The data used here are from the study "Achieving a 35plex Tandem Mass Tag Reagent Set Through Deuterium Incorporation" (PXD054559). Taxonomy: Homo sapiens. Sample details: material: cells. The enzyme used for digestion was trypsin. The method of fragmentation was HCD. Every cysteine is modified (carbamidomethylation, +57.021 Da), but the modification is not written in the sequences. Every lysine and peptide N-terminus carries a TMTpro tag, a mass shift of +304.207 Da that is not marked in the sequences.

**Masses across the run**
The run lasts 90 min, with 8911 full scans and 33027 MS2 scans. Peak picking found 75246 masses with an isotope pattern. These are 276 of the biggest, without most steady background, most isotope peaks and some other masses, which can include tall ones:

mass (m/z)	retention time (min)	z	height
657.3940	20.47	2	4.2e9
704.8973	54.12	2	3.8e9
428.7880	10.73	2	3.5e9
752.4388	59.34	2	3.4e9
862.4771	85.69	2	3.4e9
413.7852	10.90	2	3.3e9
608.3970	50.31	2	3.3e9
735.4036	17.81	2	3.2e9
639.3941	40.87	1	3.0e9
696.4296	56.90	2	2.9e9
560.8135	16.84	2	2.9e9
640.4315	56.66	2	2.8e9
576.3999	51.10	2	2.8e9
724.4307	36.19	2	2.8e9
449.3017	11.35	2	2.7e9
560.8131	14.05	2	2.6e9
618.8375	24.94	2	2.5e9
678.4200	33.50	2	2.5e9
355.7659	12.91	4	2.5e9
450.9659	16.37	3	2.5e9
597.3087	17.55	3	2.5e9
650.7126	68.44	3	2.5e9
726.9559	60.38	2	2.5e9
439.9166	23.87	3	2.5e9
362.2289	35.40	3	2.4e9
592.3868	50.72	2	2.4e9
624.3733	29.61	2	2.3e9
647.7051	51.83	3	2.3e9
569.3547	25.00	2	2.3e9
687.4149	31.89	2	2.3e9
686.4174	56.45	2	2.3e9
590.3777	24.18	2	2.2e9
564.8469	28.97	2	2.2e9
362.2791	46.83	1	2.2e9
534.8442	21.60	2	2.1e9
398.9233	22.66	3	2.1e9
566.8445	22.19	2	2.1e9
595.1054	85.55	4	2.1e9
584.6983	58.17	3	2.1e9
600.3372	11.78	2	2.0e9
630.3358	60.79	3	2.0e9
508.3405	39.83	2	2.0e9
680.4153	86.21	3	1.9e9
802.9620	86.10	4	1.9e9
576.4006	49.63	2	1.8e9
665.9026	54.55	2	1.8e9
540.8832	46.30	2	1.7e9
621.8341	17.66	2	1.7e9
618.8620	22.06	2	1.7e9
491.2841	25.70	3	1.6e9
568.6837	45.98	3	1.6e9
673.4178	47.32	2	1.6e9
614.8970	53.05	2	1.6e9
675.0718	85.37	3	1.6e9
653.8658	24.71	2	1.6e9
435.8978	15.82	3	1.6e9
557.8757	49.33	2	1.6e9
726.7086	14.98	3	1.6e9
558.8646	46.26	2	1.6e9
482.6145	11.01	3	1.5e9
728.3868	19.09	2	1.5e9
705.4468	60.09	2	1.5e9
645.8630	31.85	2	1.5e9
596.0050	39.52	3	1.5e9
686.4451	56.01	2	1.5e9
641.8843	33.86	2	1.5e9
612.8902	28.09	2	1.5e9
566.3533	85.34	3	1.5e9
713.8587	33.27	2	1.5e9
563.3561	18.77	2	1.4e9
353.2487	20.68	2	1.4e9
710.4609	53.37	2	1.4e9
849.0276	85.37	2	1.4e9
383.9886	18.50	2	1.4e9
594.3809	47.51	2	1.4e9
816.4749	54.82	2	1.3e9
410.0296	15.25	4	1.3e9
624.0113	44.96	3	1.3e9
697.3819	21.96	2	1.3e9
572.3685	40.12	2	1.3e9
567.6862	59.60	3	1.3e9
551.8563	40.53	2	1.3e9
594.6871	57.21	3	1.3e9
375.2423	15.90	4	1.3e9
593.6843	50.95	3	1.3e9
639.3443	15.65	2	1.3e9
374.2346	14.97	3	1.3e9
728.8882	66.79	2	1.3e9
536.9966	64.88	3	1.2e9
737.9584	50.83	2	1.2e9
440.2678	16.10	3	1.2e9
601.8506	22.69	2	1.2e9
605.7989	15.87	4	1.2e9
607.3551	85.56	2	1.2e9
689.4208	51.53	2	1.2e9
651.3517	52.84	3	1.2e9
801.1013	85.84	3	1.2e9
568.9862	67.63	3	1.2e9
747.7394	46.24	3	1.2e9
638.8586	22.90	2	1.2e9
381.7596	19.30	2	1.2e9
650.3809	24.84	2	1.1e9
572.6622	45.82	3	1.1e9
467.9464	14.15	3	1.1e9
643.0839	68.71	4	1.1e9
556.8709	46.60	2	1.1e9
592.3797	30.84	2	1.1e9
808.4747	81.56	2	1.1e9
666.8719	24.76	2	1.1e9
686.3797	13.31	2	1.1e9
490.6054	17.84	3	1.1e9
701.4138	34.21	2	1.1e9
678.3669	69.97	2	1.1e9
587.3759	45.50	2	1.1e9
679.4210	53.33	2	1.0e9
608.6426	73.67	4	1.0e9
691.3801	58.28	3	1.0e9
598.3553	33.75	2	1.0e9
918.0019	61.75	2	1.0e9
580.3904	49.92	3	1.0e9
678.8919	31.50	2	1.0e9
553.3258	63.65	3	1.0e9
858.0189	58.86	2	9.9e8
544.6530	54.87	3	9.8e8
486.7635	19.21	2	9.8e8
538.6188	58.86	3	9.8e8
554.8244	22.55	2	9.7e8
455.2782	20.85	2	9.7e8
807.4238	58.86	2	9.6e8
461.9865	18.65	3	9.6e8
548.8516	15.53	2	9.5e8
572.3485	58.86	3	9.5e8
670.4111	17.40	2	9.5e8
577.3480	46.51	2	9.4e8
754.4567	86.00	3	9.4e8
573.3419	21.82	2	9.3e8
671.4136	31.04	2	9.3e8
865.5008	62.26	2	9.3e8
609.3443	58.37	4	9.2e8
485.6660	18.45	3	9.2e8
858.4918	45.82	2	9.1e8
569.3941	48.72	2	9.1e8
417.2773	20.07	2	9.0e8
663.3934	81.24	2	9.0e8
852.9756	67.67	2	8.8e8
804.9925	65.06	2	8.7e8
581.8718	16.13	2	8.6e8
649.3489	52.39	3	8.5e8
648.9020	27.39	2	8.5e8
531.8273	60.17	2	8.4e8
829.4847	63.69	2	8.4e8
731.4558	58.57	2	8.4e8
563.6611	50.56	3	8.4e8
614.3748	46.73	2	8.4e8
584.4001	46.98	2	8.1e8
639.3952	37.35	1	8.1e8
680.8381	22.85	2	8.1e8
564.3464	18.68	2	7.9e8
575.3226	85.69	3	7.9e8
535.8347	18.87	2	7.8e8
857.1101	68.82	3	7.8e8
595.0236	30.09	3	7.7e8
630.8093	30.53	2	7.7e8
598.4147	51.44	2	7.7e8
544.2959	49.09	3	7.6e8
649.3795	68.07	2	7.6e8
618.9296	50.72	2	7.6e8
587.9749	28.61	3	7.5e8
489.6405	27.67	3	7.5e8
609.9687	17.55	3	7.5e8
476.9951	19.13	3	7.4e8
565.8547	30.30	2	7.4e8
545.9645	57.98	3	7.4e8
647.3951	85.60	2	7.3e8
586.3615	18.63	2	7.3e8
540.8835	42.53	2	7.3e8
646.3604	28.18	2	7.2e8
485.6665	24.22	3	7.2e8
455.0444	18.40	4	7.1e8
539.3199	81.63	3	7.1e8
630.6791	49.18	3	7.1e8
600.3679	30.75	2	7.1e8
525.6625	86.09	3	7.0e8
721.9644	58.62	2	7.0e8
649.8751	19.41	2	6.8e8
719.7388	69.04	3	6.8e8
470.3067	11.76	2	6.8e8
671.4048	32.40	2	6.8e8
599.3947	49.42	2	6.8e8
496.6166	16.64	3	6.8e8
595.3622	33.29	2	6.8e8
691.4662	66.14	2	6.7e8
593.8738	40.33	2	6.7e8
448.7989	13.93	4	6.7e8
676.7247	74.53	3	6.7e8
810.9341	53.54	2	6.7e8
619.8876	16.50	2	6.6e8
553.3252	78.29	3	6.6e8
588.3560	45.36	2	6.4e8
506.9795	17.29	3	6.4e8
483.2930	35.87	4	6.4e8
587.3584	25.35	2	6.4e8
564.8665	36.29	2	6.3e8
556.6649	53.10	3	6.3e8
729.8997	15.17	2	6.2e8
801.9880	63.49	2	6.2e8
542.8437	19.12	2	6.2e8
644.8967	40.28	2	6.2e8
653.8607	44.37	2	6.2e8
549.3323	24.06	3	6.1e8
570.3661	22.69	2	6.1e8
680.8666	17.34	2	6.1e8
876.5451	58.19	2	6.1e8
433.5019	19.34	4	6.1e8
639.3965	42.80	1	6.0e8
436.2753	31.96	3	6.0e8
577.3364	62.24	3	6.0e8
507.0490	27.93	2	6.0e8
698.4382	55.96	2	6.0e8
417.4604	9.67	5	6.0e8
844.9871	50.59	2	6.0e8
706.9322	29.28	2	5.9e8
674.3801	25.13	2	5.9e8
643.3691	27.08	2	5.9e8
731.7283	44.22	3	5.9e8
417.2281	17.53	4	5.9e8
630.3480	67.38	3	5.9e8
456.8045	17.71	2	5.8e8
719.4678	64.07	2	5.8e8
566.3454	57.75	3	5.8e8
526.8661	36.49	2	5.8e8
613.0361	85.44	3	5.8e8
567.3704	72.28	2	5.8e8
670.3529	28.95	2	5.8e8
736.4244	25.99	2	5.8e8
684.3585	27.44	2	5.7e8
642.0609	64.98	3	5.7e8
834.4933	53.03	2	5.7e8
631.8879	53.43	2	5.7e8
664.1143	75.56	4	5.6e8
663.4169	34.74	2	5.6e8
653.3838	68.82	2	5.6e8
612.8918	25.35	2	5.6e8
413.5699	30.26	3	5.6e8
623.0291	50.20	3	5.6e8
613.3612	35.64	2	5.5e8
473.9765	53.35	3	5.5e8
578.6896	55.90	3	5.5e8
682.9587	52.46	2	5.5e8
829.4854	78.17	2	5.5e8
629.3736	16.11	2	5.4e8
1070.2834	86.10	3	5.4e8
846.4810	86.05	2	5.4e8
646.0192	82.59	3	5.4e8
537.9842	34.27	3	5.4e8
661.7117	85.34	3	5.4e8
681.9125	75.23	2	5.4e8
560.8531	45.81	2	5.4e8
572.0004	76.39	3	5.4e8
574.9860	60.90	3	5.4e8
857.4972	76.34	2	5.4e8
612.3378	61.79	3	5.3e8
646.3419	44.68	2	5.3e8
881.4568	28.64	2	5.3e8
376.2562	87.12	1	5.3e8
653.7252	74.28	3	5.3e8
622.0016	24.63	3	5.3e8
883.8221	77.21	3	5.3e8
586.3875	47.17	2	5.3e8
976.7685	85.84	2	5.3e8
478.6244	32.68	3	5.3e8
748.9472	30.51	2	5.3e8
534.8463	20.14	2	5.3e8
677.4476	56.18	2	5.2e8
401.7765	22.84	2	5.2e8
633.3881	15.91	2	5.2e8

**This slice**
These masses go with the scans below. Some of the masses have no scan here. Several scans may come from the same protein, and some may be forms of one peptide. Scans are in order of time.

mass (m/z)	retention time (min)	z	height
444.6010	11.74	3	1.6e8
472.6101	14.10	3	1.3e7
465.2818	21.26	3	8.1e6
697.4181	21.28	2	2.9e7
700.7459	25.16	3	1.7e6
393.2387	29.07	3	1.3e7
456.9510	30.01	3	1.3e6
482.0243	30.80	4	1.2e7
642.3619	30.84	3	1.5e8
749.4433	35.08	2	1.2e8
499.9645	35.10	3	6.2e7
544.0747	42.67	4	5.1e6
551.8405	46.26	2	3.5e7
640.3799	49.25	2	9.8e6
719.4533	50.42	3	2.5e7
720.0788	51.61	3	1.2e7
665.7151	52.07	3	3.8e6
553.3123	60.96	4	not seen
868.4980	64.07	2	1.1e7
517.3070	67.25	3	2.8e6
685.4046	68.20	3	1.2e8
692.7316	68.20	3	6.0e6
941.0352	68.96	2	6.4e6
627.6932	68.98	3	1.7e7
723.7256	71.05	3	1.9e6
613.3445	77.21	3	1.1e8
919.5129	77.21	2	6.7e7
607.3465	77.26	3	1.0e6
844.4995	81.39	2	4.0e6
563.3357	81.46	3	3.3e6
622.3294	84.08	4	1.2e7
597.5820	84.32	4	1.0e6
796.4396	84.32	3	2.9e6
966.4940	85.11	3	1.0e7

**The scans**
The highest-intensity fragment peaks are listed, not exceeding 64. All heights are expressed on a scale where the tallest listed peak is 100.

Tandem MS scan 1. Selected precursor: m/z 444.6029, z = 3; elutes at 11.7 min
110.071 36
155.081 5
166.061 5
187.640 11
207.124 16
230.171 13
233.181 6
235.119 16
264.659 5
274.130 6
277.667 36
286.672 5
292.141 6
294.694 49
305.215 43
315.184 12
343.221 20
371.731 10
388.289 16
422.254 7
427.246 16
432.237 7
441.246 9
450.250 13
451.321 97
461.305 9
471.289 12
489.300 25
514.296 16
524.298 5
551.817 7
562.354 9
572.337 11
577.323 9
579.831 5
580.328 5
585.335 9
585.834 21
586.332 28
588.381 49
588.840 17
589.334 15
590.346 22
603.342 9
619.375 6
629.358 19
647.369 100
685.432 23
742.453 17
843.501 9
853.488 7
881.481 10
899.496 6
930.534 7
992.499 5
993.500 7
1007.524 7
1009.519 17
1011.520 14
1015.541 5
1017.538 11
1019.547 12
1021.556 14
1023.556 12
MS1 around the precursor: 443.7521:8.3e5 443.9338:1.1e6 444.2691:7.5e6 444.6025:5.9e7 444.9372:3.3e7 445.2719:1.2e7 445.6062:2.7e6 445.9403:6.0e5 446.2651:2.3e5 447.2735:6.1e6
Ions assigned: 110.071 [imm. H], 155.081 [internal-GP], 207.124 [internal-PH-CO], 235.119 [internal-PH], 292.141 [internal-GPH], 294.694 [y2++], 305.215 [cleaved tag], 343.221 [y3++], 371.731 [y4++], 422.254 [y5++], 432.237 [b6-H2O++], 441.246 [b6++], 451.321 [y1], 461.305 [a2], 471.289 [b2-H2O], 489.300 [b2], 562.354 [a3], 572.337 [b3-H2O], 588.381 [y2], 590.346 [b3], 619.375 [a4], 629.358 [b4-H2O], 647.369 [b4], 685.432 [y3], 742.453 [y4], 843.501 [y5], 853.488 [a6], 881.481 [b6], 930.534 [y6]
Assignment: PSTGPHK
Confidence: 99%

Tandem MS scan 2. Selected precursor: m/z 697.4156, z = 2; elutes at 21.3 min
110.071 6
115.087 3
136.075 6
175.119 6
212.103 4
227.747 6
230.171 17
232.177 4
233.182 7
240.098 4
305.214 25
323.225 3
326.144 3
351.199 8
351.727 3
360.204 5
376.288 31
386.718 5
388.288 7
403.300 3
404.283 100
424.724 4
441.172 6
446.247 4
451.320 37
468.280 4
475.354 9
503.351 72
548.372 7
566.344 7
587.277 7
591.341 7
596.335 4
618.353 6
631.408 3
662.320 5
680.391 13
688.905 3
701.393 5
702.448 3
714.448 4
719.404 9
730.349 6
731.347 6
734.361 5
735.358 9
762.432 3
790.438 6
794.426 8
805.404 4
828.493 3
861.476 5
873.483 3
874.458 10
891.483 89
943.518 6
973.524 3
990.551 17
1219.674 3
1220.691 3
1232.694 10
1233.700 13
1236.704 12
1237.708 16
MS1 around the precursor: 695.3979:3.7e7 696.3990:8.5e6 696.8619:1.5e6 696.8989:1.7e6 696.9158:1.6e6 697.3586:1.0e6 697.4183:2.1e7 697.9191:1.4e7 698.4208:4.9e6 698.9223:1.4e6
Ions assigned: 212.103 [internal-PN], 305.214 [cleaved tag], 326.144 [internal-PNN], 376.288 [a1], 404.283 [b1], 441.172 [internal-PNND], 446.247 [y5++], 451.320 [y1], 475.354 [a2], 503.351 [b2], 566.344 [y2], 680.391 [y3], 688.905 [parent-NH3++], 714.448 [b4], 794.426 [y4], 828.493 [b5], 873.483 [y5-H2O], 874.458 [y5-NH3], 891.483 [y5], 943.518 [b6], 973.524 [y6-NH3], 990.551 [y6]
Assignment: VVPNNDK
Confidence: 99%

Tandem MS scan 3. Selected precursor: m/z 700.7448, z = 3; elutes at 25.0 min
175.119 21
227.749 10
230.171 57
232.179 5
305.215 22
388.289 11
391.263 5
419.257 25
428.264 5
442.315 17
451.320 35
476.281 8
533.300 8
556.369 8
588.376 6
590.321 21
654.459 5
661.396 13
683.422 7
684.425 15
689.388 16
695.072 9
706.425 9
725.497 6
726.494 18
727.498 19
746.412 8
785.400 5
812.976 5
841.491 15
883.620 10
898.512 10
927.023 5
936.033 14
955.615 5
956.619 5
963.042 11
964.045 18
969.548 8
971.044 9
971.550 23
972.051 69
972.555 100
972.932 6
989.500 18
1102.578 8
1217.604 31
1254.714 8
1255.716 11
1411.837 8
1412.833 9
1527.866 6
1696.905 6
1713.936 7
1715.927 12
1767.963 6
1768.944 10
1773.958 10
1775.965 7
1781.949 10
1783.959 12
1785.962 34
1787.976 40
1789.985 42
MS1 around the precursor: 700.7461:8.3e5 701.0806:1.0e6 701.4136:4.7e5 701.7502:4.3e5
Ions assigned: 305.215 [cleaved tag], 391.263 [a1], 419.257 [b1], 442.315 [y2++], 451.320 [y1], 476.281 [b2], 533.300 [b3], 556.369 [y4++], 590.321 [b4], 661.396 [a5], 689.388 [b5], 695.072 [parent-NH3+++], 706.425 [y8++], 746.412 [b6], 812.976 [y11++], 841.491 [y12++], 883.620 [y2], 989.500 [b9], 1102.578 [b10], 1217.604 [b11], 1411.837 [y8], 1412.833 [y8 isotope]
Assignment: NGGGVGGGELDKK
Confidence: 99%

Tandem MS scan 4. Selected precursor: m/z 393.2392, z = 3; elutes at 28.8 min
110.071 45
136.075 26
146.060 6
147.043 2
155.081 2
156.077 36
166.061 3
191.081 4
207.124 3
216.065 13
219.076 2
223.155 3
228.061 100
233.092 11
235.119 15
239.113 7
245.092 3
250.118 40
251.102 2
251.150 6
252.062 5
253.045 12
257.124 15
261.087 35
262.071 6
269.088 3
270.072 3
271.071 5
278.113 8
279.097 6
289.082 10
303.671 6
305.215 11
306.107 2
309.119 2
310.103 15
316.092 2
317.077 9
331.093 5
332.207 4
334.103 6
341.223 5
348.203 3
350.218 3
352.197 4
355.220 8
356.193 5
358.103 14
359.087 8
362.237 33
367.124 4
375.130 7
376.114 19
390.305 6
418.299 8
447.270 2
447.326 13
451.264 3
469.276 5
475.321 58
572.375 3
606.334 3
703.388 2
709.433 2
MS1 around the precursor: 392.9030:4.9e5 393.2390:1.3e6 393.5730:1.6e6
Ions assigned: 110.071 [imm. H], 156.077 [y1], 239.113 [y2-H2O], 257.124 [y2], 303.671 [y5++], 305.215 [cleaved tag], 348.203 [internal-IPH], 350.218 [internal-HLV], 352.197 [y6++], 355.220 [b4++], 356.193 [y3], 362.237 [b1], 447.270 [internal-PHLV], 447.326 [a2], 451.264 [y4-H2O], 469.276 [y4], 475.321 [b2], 572.375 [b3], 606.334 [y5], 703.388 [y6], 709.433 [b4]
Assignment: GIPHLVTH
Confidence: 99%

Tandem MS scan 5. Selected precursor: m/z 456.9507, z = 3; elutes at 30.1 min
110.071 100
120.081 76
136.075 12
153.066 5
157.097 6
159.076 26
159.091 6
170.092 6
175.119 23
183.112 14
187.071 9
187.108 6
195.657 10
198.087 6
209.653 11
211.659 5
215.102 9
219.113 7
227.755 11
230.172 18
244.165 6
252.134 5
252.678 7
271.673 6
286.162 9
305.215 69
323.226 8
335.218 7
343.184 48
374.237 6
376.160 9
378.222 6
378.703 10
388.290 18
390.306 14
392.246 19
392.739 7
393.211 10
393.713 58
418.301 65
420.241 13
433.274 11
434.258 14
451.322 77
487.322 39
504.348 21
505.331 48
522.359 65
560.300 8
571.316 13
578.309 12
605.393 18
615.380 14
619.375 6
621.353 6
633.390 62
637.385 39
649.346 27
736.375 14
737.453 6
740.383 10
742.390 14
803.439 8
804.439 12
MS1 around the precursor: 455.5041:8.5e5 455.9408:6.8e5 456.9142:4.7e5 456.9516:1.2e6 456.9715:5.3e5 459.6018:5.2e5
Ions assigned: 305.215 [cleaved tag], 390.306 [a1], 418.301 [b1], 451.322 [y1], 487.322 [b2-H2O], 504.348 [y2-H2O], 505.331 [b2], 522.359 [y2], 605.393 [a3], 615.380 [b3-H2O], 619.375 [y3-H2O], 633.390 [b3], 637.385 [y3]
Assignment: LSQVDAK
Confidence: 50%
Also possible: ISQVDAK 50%
I/L variants: identical fragment masses.

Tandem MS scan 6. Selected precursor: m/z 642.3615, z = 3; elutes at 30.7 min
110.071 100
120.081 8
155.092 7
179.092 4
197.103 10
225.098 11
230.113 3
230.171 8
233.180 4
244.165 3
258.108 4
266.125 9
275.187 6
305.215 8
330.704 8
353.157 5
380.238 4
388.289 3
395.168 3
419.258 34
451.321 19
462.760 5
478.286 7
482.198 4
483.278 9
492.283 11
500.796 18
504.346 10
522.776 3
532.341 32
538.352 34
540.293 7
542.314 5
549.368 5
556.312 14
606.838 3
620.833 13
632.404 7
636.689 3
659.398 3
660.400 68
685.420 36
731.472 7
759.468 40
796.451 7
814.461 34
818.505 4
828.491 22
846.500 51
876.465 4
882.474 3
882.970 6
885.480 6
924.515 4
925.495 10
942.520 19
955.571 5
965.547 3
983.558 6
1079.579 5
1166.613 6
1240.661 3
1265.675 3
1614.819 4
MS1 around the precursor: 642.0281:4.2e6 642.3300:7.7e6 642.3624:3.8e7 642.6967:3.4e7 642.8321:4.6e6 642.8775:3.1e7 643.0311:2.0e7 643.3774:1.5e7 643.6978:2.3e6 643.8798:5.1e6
Ions assigned: 110.071 [imm. H], 120.081 [imm. F], 197.103 [internal-SH-CO], 225.098 [internal-SH], 230.113 [internal-QE-CO], 258.108 [internal-QE], 266.125 [internal-HQ], 305.215 [cleaved tag], 353.157 [internal-SHQ], 395.168 [internal-HQE], 419.258 [b1], 451.321 [y1], 462.760 [y5-H2O++], 482.198 [internal-SHQE], 483.278 [b6-H2O++], 492.283 [b6++], 504.346 [a2], 532.341 [b2], 538.352 [y2], 540.293 [y6++], 556.312 [b7++], 620.833 [b8++], 632.404 [a3], 636.689 [parent-NH3+++], 660.400 [b3], 685.420 [y3], 731.472 [a4], 759.468 [b4], 796.451 [y4-H2O], 814.461 [y4], 818.505 [a5], 828.491 [b5-H2O], 846.500 [b5], 924.515 [y5-H2O], 925.495 [y5-NH3], 942.520 [y5], 965.547 [b6-H2O], 983.558 [b6], 1079.579 [y6], 1166.613 [y7], 1240.661 [b8], 1265.675 [y8]
Assignment: NIQVSHQEFSK
Confidence: 99%

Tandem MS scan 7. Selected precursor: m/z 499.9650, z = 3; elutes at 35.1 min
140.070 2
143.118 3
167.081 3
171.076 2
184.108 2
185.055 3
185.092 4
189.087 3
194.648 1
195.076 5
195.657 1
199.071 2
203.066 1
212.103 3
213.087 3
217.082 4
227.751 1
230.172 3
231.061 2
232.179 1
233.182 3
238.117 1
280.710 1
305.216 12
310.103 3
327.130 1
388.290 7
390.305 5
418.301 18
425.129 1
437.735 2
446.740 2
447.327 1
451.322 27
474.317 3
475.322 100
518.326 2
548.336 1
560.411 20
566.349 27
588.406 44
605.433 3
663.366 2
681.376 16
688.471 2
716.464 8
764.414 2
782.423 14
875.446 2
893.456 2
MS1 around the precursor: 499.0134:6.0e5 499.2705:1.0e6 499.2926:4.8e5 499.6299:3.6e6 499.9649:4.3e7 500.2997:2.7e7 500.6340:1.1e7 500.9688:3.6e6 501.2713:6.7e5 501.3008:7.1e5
Ions assigned: 189.087 [internal-TD-CO], 199.071 [internal-TD-H2O], 203.066 [internal-DD-CO], 217.082 [internal-TD], 231.061 [internal-DD], 305.216 [cleaved tag], 390.305 [a1], 418.301 [b1], 446.740 [y5-H2O++], 447.327 [a2], 451.322 [y1], 475.322 [b2], 548.336 [y2-H2O], 560.411 [a3], 566.349 [y2], 588.406 [b3], 663.366 [y3-H2O], 681.376 [y3], 688.471 [a4], 716.464 [b4], 764.414 [y4-H2O], 782.423 [y4], 893.456 [y5-NH3]
Assignment: LGIQTDDK
Confidence: 99%

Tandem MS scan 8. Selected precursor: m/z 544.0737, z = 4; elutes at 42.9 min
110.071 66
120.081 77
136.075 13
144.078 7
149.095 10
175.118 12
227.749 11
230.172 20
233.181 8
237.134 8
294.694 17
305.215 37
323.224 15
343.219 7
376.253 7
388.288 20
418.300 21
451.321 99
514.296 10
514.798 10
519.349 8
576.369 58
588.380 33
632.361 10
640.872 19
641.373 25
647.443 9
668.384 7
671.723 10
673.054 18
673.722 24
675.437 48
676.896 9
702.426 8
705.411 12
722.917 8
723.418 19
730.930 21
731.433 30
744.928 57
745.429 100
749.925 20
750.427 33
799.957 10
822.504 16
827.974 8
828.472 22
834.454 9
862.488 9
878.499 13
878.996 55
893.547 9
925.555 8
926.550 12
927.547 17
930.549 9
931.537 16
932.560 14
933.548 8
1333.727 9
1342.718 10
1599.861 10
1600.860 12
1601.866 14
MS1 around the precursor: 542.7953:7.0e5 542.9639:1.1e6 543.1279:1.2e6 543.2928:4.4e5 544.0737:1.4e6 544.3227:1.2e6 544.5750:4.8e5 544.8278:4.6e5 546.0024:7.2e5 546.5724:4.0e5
Relative to scan 1, this peptide measures about 841.48 Da heavier. Recurring here: scan 1's y1, y2, y2++ and y3++.
Ions assigned: 110.071 [imm. H], 120.081 [imm. F], 294.694 [y2++], 305.215 [cleaved tag], 343.219 [y3++], 418.300 [b1], 451.321 [y1], 514.296 [y7++], 514.798 [y7++ isotope], 519.349 [b2], 576.369 [b3], 588.380 [y2], 632.361 [y9-NH3++], 640.872 [y9++], 641.373 [y9++ isotope], 647.443 [a4], 675.437 [b4], 744.928 [b12++], 745.429 [b12++ isotope], 749.925 [y11++], 750.427 [y11++ isotope], 822.504 [b5], 827.974 [y13++], 878.499 [y14++], 893.547 [b6]
Assignment: LTGVFAPRPSTGPHK
Confidence: 99%

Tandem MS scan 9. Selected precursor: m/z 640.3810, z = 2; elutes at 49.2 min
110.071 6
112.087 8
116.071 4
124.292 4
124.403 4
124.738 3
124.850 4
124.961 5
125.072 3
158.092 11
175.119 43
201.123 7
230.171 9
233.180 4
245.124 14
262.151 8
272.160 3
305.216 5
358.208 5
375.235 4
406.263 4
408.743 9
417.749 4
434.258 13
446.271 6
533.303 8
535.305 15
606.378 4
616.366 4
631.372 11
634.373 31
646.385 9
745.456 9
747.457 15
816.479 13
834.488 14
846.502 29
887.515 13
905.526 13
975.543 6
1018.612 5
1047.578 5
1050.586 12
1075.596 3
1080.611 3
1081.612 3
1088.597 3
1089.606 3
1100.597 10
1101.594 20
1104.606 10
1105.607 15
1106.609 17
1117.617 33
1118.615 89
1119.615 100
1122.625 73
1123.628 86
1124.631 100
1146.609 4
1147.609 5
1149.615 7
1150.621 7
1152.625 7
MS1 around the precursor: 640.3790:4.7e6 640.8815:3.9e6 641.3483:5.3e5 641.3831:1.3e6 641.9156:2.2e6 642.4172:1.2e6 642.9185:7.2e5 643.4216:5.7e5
Ions assigned: 112.087 [imm. R-NH3], 158.092 [y1-NH3], 175.119 [y1], 245.124 [y2-NH3], 262.151 [y2], 272.160 [internal-LSA], 305.216 [cleaved tag], 358.208 [y3-NH3], 375.235 [y3], 406.263 [a1], 434.258 [b1], 446.271 [y4], 533.303 [y5], 535.305 [b2], 606.378 [a3], 616.366 [b3-H2O], 631.372 [parent-H2O++], 634.373 [b3], 646.385 [y6], 745.456 [y7], 747.457 [b4], 816.479 [b5-H2O], 834.488 [b5], 846.502 [y8], 887.515 [b6-H2O], 905.526 [b6], 1018.612 [b7]
Assignment: ETVLSALSR
Confidence: 99%

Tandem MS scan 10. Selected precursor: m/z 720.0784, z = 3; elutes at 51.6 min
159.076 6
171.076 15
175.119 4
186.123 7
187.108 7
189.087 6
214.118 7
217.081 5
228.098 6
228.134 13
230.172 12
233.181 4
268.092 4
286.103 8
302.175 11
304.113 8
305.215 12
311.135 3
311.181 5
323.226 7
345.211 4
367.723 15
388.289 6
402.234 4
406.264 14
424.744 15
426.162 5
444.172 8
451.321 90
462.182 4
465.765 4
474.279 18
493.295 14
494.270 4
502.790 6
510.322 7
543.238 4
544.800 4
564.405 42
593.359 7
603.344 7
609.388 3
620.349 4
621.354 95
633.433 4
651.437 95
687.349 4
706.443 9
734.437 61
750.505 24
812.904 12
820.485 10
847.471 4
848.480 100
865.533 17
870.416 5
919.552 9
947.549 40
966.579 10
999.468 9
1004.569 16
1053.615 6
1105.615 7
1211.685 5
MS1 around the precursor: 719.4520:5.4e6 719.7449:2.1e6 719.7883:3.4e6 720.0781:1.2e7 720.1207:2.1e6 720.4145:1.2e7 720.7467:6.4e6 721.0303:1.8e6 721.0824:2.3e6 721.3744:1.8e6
Ions assigned: 159.076 [internal-GT], 171.076 [internal-TS-H2O], 186.123 [internal-NV-CO], 187.108 [internal-VS], 189.087 [internal-TS], 214.118 [internal-NV], 217.081 [internal-TD], 228.134 [internal-LN], 286.103 [internal-STD-H2O], 304.113 [internal-STD], 305.215 [cleaved tag], 406.264 [b1], 451.321 [y1], 493.295 [b2], 564.405 [y2], 593.359 [a3], 603.344 [b3-H2O], 621.354 [b3], 651.437 [y3], 706.443 [a4], 734.437 [b4], 750.505 [y4], 820.485 [a5], 848.480 [b5], 865.533 [y5], 919.552 [a6], 947.549 [b6], 966.579 [y6], 1004.569 [b7], 1053.615 [y7], 1105.615 [b8], 1211.685 [y9]
Assignment: TSQLNVGTSTDVSLK
Confidence: 99%

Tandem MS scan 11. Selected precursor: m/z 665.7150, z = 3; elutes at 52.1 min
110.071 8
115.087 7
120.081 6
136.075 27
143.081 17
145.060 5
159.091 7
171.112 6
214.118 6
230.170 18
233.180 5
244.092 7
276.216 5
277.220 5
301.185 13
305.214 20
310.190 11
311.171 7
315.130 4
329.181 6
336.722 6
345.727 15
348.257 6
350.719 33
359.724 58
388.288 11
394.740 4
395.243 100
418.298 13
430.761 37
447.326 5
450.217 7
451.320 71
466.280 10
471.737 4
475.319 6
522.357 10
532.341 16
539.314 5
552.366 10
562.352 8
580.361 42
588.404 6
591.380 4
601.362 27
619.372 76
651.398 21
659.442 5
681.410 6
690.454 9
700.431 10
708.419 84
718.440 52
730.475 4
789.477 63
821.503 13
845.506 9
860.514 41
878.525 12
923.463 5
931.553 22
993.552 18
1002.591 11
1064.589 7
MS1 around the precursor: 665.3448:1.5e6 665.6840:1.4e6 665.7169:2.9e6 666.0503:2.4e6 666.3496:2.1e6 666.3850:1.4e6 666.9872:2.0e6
Ions assigned: 115.087 [internal-AA-CO], 143.081 [internal-AA], 171.112 [internal-VA], 214.118 [internal-AAA], 244.092 [internal-AN[Deamidated]G], 305.214 [cleaved tag], 315.130 [internal-AAN[Deamidated]G], 329.181 [internal-SVAA], 418.298 [b1], 430.761 [y6-H2O++], 451.320 [y1], 532.341 [b2], 562.352 [y2-H2O], 580.361 [y2], 591.380 [a3], 601.362 [b3-H2O], 619.372 [b3], 651.398 [y3], 700.431 [b4-H2O], 708.419 [y4], 718.440 [b4], 789.477 [b5], 821.503 [y5], 860.514 [b6], 878.525 [y6], 931.553 [b7], 993.552 [y7], 1002.591 [b8], 1064.589 [y8]
Assignment: LNSVAAAAN[Deamidated]GLGAEK
Confidence: 99%

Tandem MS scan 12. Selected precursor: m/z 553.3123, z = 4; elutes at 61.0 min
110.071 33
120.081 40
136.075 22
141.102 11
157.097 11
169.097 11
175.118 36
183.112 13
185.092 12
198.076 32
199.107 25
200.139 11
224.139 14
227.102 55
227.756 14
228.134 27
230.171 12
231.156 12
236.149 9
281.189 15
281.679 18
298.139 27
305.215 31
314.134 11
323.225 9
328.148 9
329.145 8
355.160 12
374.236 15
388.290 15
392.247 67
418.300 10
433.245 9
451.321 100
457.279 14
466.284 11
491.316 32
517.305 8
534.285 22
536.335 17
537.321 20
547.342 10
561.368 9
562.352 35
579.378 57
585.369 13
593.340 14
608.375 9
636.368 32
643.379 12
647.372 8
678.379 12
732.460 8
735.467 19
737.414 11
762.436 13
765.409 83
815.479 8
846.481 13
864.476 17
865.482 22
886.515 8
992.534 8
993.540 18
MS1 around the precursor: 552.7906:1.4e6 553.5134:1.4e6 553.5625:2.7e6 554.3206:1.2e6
Ions assigned: 120.081 [imm. F], 228.134 [internal-AGV], 281.679 [y2-NH3++], 298.139 [internal-PEA], 305.215 [cleaved tag], 314.134 [internal-SPE], 355.160 [internal-PEAG], 392.247 [b1], 451.321 [y1], 561.368 [y2-H2O], 562.352 [y2-NH3], 579.378 [y2], 608.375 [a3], 636.368 [b3], 735.467 [y4], 737.414 [parent+++], 765.409 [b4], 864.476 [b5], 992.534 [b6]
Assignment: SPFEVQVSPEAGVQK
Confidence: 99%

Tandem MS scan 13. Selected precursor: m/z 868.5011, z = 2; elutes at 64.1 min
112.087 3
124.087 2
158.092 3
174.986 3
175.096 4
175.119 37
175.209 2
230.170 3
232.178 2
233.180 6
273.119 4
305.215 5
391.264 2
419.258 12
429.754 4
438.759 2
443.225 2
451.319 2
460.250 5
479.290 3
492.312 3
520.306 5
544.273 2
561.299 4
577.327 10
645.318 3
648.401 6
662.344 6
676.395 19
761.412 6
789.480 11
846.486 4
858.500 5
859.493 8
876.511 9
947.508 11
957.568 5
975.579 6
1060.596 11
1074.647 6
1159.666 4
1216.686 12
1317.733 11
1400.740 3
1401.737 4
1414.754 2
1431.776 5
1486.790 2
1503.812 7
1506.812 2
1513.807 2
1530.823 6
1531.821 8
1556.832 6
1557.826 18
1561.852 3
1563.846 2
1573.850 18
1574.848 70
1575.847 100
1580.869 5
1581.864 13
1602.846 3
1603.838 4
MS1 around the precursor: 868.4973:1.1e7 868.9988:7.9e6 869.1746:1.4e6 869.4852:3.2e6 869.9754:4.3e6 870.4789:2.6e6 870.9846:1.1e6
Ions assigned: 112.087 [imm. R-NH3], 158.092 [y1-NH3], 175.119 [y1], 273.119 [y2-NH3], 305.215 [cleaved tag], 391.264 [a1], 419.258 [b1], 443.225 [y4-NH3], 460.250 [y4], 492.312 [a2], 520.306 [b2], 544.273 [y5-NH3], 561.299 [y5], 577.327 [b3], 645.318 [y6-NH3], 648.401 [a4], 662.344 [y6], 676.395 [b4], 761.412 [y7], 789.480 [b5], 858.500 [b6-H2O], 859.493 [parent-H2O++], 876.511 [b6], 947.508 [y9], 957.568 [b7-H2O], 975.579 [b7], 1060.596 [y10], 1074.647 [b8], 1159.666 [y11], 1216.686 [y12], 1317.733 [y13]
Assignment: NTGVISVVTTGLDR
Confidence: 99%

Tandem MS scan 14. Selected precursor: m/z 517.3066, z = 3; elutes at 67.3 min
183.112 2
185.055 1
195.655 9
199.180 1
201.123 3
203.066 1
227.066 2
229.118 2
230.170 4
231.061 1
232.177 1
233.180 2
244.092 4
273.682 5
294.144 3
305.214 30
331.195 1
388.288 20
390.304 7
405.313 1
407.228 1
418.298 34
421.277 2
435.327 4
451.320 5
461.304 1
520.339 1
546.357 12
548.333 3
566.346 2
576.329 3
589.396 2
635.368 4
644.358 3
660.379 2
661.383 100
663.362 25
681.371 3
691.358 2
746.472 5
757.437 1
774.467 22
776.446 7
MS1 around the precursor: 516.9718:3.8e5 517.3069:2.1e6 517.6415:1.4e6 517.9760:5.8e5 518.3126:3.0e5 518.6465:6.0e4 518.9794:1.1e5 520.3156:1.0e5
Ions assigned: no assignments
Assignment: unknown

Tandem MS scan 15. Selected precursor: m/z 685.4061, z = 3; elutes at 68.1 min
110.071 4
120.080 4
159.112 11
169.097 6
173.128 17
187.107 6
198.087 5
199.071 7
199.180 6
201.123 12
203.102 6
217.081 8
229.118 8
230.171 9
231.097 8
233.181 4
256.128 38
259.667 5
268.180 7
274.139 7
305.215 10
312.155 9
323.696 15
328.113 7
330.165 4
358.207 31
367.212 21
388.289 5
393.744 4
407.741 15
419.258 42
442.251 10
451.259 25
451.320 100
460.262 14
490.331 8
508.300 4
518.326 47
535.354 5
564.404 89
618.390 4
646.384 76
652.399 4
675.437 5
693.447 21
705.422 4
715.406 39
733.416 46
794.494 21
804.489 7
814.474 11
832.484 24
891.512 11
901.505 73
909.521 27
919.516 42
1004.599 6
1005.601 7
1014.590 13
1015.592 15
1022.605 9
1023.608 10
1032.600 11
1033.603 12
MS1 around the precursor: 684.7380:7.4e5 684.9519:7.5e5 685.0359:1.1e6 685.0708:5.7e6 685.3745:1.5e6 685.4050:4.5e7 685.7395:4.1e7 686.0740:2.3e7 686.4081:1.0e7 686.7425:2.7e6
Ions assigned: 159.112 [internal-SV-CO], 169.097 [internal-SV-H2O], 173.128 [internal-SI-CO], 187.107 [internal-SV], 199.071 [internal-DT-H2O], 201.123 [internal-SI], 203.102 [internal-TE-CO], 217.081 [internal-DT], 229.118 [internal-ID], 231.097 [internal-TE], 256.128 [internal-SVS-H2O], 274.139 [internal-SVS], 305.215 [cleaved tag], 312.155 [internal-IDT-H2O], 330.165 [internal-IDT], 419.258 [b1], 451.320 [y1], 490.331 [a2], 518.326 [b2], 564.404 [y2], 618.390 [a3], 646.384 [b3], 652.399 [y9-H2O++], 675.437 [y3-H2O], 693.447 [y3], 705.422 [a4], 715.406 [b4-H2O], 733.416 [b4], 794.494 [y4], 804.489 [a5], 814.474 [b5-H2O], 832.484 [b5], 891.512 [y5-H2O], 901.505 [b6-H2O], 909.521 [y5], 919.516 [b6], 1004.599 [y6-H2O], 1005.601 [y6-H2O isotope], 1014.590 [b7-H2O], 1015.592 [b7-H2O isotope], 1022.605 [y6], 1023.608 [y6 isotope], 1032.600 [b7], 1033.603 [b7 isotope]
Assignment: NVQSVSIIDTELK
Confidence: 99%

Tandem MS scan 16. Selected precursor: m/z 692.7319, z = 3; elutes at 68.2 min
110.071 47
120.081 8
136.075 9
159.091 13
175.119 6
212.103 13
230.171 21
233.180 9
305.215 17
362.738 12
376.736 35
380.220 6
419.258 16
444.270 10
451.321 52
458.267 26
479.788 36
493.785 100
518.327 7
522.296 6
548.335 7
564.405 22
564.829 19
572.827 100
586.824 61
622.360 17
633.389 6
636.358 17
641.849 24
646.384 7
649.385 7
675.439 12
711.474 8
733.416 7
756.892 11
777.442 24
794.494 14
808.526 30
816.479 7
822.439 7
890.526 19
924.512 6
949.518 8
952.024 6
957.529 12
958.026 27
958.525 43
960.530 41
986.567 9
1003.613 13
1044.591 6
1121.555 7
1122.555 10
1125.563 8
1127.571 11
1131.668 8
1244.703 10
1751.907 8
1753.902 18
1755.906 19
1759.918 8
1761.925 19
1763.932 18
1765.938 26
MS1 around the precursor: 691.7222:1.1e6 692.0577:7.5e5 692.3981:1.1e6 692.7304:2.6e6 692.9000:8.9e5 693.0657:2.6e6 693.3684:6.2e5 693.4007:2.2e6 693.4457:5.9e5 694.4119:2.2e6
Ions assigned: 305.215 [cleaved tag], 419.258 [b1], 451.321 [y1], 518.327 [b2], 564.405 [y2], 646.384 [b3], 675.439 [y3-H2O], 733.416 [b4], 794.494 [y4], 1044.591 [y6], 1244.703 [y8]
Assignment: NVQSVSIIDTELK and a sodium ion in place of a proton (+21.982 Da), position not fixed by the fragments
Confidence: 40%

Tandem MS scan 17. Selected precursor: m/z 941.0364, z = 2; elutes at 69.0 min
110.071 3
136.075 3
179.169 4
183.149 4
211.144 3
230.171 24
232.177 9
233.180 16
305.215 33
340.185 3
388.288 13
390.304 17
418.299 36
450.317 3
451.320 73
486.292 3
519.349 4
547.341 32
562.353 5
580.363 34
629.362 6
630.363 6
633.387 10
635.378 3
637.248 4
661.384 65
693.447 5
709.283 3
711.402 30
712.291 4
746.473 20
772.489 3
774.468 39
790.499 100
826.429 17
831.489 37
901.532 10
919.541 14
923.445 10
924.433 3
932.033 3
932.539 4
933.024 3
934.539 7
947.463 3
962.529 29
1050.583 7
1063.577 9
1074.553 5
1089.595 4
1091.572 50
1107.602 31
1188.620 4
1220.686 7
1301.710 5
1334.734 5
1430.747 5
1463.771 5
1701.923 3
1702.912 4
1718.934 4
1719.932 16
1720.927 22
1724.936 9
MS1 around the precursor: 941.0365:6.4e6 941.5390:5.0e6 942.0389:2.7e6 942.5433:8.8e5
Ions assigned: 183.149 [internal-PL-CO], 211.144 [internal-PL], 305.215 [cleaved tag], 340.185 [internal-EPL], 390.304 [a1], 418.299 [b1], 451.320 [y1], 519.349 [a2], 547.341 [b2], 562.353 [y2-H2O], 580.363 [y2], 633.387 [a3], 661.384 [b3], 693.447 [y3], 746.473 [a4], 772.489 [y4-H2O], 774.468 [b4], 790.499 [y4], 831.489 [b5], 901.532 [y5-H2O], 919.541 [y5], 932.033 [parent-H2O++], 932.539 [parent-H2O++ isotope], 934.539 [a6], 962.529 [b6], 1050.583 [y6], 1063.577 [a7], 1074.553 [b7-NH3], 1089.595 [y7-H2O], 1091.572 [b7], 1107.602 [y7], 1188.620 [b8], 1220.686 [y8], 1301.710 [b9], 1334.734 [y9], 1430.747 [b10], 1463.771 [y10]
Assignment: LENIGMEPLEK
Confidence: 99%

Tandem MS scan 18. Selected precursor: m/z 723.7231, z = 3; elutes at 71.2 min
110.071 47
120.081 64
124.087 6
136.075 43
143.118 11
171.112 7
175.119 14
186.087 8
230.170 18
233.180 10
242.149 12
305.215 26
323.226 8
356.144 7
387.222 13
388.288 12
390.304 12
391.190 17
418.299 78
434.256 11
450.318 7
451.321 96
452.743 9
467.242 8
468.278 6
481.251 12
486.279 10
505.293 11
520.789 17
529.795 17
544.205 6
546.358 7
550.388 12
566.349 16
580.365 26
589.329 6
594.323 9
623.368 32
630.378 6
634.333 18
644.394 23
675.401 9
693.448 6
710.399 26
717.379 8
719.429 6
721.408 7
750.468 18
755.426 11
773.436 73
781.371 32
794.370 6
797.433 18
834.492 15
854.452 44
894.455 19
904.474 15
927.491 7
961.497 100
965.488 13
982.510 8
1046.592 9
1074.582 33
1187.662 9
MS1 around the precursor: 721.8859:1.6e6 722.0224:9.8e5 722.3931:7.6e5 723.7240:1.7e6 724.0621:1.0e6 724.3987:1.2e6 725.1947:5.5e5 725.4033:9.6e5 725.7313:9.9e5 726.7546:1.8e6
Ions assigned: 143.118 [internal-GL-CO], 171.112 [internal-GL], 186.087 [internal-QG], 242.149 [internal-LQ], 305.215 [cleaved tag], 356.144 [internal-PEE], 390.304 [a1], 418.299 [b1], 451.321 [y1], 544.205 [internal-PEEMG], 566.349 [y2], 623.368 [y3], 644.394 [b3], 710.399 [y4], 755.426 [b4-H2O], 773.436 [b4], 797.433 [y5], 854.452 [y6], 904.474 [b5], 961.497 [b6], 965.488 [y7-NH3], 982.510 [y7], 1046.592 [a7], 1074.582 [b7], 1187.662 [b8]
Assignment: LPEEMGLLQGSSGDK
Confidence: 90%

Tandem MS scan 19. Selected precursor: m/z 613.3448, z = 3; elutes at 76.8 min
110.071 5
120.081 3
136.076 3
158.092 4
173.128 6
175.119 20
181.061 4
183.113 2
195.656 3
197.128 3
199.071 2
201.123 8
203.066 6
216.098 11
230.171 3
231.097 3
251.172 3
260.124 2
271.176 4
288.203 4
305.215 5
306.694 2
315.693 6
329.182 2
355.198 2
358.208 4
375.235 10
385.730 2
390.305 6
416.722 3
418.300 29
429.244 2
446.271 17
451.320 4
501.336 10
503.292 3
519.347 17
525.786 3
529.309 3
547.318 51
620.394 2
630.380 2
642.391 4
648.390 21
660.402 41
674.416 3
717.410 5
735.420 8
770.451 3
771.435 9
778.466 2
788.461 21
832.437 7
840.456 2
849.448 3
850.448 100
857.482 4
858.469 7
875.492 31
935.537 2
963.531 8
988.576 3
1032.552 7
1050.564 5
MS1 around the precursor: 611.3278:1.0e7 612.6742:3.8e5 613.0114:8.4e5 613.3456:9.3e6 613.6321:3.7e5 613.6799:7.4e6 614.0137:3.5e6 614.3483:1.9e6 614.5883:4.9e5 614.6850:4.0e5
Ions assigned: 158.092 [y1-NH3], 173.128 [internal-LS-CO], 175.119 [y1], 183.113 [internal-LS-H2O], 201.123 [internal-LS], 203.066 [internal-SD], 216.098 [internal-SQ], 231.097 [internal-TE], 260.124 [internal-TAS], 271.176 [y2-NH3], 288.203 [y2], 305.215 [cleaved tag], 329.182 [internal-LSQ], 358.208 [y3-NH3], 375.235 [y3], 385.730 [y7-H2O++], 390.305 [a1], 418.300 [b1], 429.244 [y4-NH3], 446.271 [y4], 501.336 [b2-H2O], 519.347 [b2], 529.309 [y5-H2O], 547.318 [y5], 620.394 [a3], 630.380 [b3-H2O], 642.391 [y6-H2O], 648.390 [b3], 660.402 [y6], 717.410 [b4-H2O], 735.420 [b4], 770.451 [y7-H2O], 771.435 [y7-NH3], 788.461 [y7], 832.437 [b5-H2O], 850.448 [b5], 857.482 [y8-H2O], 858.469 [y8-NH3], 875.492 [y8], 935.537 [a6], 963.531 [b6], 988.576 [y9], 1032.552 [b7-H2O], 1050.564 [b7]
Assignment: ITESDLSQLTASIR
Confidence: 99%

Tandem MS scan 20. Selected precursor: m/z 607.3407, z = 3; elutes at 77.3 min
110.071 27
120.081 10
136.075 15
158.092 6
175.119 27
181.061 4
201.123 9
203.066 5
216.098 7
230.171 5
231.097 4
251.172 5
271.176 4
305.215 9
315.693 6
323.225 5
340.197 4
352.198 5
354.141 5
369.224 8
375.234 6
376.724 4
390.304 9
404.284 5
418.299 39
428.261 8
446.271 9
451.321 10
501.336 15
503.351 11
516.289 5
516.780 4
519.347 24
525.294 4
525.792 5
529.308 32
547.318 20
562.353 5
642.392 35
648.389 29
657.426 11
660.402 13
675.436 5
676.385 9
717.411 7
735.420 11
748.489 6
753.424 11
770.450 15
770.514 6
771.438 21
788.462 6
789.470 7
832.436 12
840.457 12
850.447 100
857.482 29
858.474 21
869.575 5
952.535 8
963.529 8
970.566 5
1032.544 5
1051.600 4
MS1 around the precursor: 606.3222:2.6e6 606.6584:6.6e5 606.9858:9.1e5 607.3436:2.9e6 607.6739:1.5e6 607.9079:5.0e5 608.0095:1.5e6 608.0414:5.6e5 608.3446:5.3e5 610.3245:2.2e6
Ions assigned: no assignments
Assignment: not identified

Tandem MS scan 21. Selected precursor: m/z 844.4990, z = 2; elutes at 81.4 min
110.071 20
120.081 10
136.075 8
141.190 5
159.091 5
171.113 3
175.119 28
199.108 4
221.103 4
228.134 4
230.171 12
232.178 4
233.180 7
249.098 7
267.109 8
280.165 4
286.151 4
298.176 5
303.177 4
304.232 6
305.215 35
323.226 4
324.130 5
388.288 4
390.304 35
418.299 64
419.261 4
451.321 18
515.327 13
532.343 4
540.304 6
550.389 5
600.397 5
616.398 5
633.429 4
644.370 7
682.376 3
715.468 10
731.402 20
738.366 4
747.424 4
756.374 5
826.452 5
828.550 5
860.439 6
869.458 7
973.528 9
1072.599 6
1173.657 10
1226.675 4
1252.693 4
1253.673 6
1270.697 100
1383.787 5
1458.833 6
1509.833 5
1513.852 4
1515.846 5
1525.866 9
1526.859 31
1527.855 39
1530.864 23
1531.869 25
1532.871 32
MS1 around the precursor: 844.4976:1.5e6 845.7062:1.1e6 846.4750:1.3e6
Ions assigned: 171.113 [internal-PT-CO], 175.119 [y1], 199.108 [internal-PT], 228.134 [internal-VQ], 280.165 [internal-PTV-H2O], 286.151 [y2-NH3], 298.176 [internal-PTV], 303.177 [y2], 305.215 [cleaved tag], 390.304 [a1], 418.299 [b1], 515.327 [y4], 540.304 [internal-PTVLE], 616.398 [b3], 644.370 [y5], 715.468 [b4], 731.402 [y6], 828.550 [b5], 860.439 [y7], 973.528 [y8], 1072.599 [y9], 1173.657 [b8], 1252.693 [y11-H2O], 1253.673 [y11-NH3], 1270.697 [y11]
Assignment: LPTVLESELVQR
Confidence: 99%

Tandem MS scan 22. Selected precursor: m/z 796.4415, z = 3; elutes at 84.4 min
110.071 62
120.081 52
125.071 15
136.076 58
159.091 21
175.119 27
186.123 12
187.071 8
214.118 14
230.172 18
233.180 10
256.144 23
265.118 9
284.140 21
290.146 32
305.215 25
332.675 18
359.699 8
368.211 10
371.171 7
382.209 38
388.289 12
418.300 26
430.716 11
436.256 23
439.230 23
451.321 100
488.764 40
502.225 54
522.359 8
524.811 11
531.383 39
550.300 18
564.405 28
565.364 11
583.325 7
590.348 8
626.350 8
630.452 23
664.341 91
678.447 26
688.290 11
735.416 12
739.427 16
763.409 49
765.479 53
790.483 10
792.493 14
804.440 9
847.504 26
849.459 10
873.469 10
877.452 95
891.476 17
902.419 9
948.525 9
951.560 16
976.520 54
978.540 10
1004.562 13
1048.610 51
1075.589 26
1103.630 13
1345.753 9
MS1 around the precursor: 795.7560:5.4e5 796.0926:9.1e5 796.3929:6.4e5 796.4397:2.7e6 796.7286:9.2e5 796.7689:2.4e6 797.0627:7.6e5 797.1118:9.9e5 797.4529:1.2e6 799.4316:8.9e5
Ions assigned: 136.076 [imm. Y], 159.091 [imm. W], 186.123 [internal-NV-CO], 214.118 [internal-NV], 256.144 [internal-PW-CO], 265.118 [internal-YT], 284.140 [internal-PW], 305.215 [cleaved tag], 371.171 [internal-PWS], 436.256 [b1], 451.321 [y1], 524.811 [y6++], 550.300 [b2], 564.405 [y2], 664.341 [b3], 678.447 [y3], 735.416 [a4], 763.409 [b4], 765.479 [y4], 804.440 [y11-NH3++], 849.459 [a5], 877.452 [b5], 948.525 [a6], 951.560 [y5], 976.520 [b6], 1048.610 [y6], 1075.589 [b7]
Assignment: MNNVNVVYTPWSNLK
Confidence: 99%

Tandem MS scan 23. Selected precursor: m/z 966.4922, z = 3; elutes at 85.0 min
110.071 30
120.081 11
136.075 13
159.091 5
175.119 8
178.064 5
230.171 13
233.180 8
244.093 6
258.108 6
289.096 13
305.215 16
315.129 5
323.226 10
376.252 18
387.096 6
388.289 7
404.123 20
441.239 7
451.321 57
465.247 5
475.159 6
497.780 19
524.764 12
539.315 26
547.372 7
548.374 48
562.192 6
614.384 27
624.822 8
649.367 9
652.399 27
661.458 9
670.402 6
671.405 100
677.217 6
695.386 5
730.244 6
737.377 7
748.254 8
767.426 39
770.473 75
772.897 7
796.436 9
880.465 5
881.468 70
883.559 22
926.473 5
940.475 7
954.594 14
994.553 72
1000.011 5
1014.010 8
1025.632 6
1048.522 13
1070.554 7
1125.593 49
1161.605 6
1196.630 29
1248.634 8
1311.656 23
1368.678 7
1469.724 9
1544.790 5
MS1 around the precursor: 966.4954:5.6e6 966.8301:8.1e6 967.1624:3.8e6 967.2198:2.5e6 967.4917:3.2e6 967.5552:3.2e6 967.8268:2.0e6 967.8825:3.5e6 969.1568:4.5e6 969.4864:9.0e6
Ions assigned: 136.075 [imm. Y], 244.093 [internal-QD], 258.108 [internal-DAA], 289.096 [internal-CQ], 305.215 [cleaved tag], 315.129 [internal-QDA], 376.252 [b1], 404.123 [internal-CQD], 451.321 [y1], 475.159 [internal-CQDA], 539.315 [b2], 614.384 [y2], 652.399 [b3], 671.405 [y3], 767.426 [b4], 770.473 [y4], 881.468 [b5], 883.559 [y5], 954.594 [y6], 994.553 [b6], 1025.632 [y7], 1125.593 [b7], 1196.630 [b8], 1311.656 [b9], 1368.678 [b10], 1469.724 [b11]
Assignment: AYIDNLMADGTCQDAAIVGYK
Confidence: 99%

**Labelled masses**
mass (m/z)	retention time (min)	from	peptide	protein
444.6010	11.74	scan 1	PSTGPHK	RPS4X (or a close relative)
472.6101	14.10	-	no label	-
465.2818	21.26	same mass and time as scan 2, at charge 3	VVPNNDK	FLNC
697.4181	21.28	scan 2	VVPNNDK	FLNC
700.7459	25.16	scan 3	NGGGVGGGELDKK	ZNF703
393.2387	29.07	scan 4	GIPHLVTH	RPS4X (or a close relative)
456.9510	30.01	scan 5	LSQVDAK (I or L uncertain)	ARHGEF18 (or a close relative)
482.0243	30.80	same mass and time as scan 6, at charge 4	NIQVSHQEFSK	PDCD6IP
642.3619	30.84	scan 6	NIQVSHQEFSK	PDCD6IP
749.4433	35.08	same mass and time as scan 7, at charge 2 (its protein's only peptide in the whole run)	LGIQTDDK	GSR (rests on one peptide)
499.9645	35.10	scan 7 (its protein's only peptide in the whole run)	LGIQTDDK	GSR (rests on one peptide)
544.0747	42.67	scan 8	LTGVFAPRPSTGPHK	RPS4X (or a close relative)
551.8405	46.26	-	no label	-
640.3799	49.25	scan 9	ETVLSALSR	PDCD6IP
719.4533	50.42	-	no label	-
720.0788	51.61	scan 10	TSQLNVGTSTDVSLK	FLNC
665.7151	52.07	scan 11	LNSVAAAAN[Deamidated]GLGAEK	ZNF703
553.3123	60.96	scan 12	SPFEVQVSPEAGVQK	FLNC
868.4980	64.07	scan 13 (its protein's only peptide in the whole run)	NTGVISVVTTGLDR	CDH1 (rests on one peptide)
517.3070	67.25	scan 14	no label	-
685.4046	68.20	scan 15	NVQSVSIIDTELK	TRIP13
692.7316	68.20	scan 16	NVQSVSIIDTELK and a sodium ion in place of a proton (+21.982 Da), position not fixed by the fragments (only a guess)	TRIP13, if the peptide is right
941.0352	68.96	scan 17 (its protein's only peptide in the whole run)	LENIGMEPLEK	TRAPPC9 (rests on one peptide)
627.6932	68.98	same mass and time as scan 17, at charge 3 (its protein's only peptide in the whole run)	LENIGMEPLEK	TRAPPC9 (rests on one peptide)
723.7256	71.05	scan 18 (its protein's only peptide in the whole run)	LPEEMGLLQGSSGDK	MCAM (rests on one peptide)
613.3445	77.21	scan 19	ITESDLSQLTASIR	FLNC
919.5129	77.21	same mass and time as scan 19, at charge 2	ITESDLSQLTASIR	FLNC
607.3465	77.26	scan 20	no label	-
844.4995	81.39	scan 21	LPTVLESELVQR	ARHGEF18
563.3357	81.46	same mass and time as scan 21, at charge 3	LPTVLESELVQR	ARHGEF18
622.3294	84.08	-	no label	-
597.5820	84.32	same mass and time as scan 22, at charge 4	MNNVNVVYTPWSNLK	CCDC25
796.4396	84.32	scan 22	MNNVNVVYTPWSNLK	CCDC25
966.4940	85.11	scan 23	AYIDNLMADGTCQDAAIVGYK	PFN1

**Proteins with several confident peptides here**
- Scans 1, 4 and 8: 3 peptides of Small ribosomal subunit protein eS4, X isoform (RPS4X, P62701). These scans cover residues 23-37 and 135-142 of its 263 residues. Each could also come from a close relative.
- Scans 2, 10, 12 and 19: 4 peptides of Filamin-C (FLNC, Q14315). These scans cover residues 326-332, 559-573 and 1954-1982 of its 2725 residues.
- Scans 3 and 11: 2 peptides of Zinc finger protein 703 (ZNF703, Q9H7S9). These scans cover residues 110-124 and 233-245 of its 590 residues.
- Scans 5 and 21: 2 peptides of Rho guanine nucleotide exchange factor 18 (ARHGEF18, Q6ZSZ5). These scans cover residues 638-644 and 980-991 of its 1361 residues. 1 of the peptides could also come from a close relative.
- Scans 6 and 9: 2 peptides of Programmed cell death 6-interacting protein (PDCD6IP, Q8WUM4). These scans cover residues 165-173 and 628-638 of its 868 residues.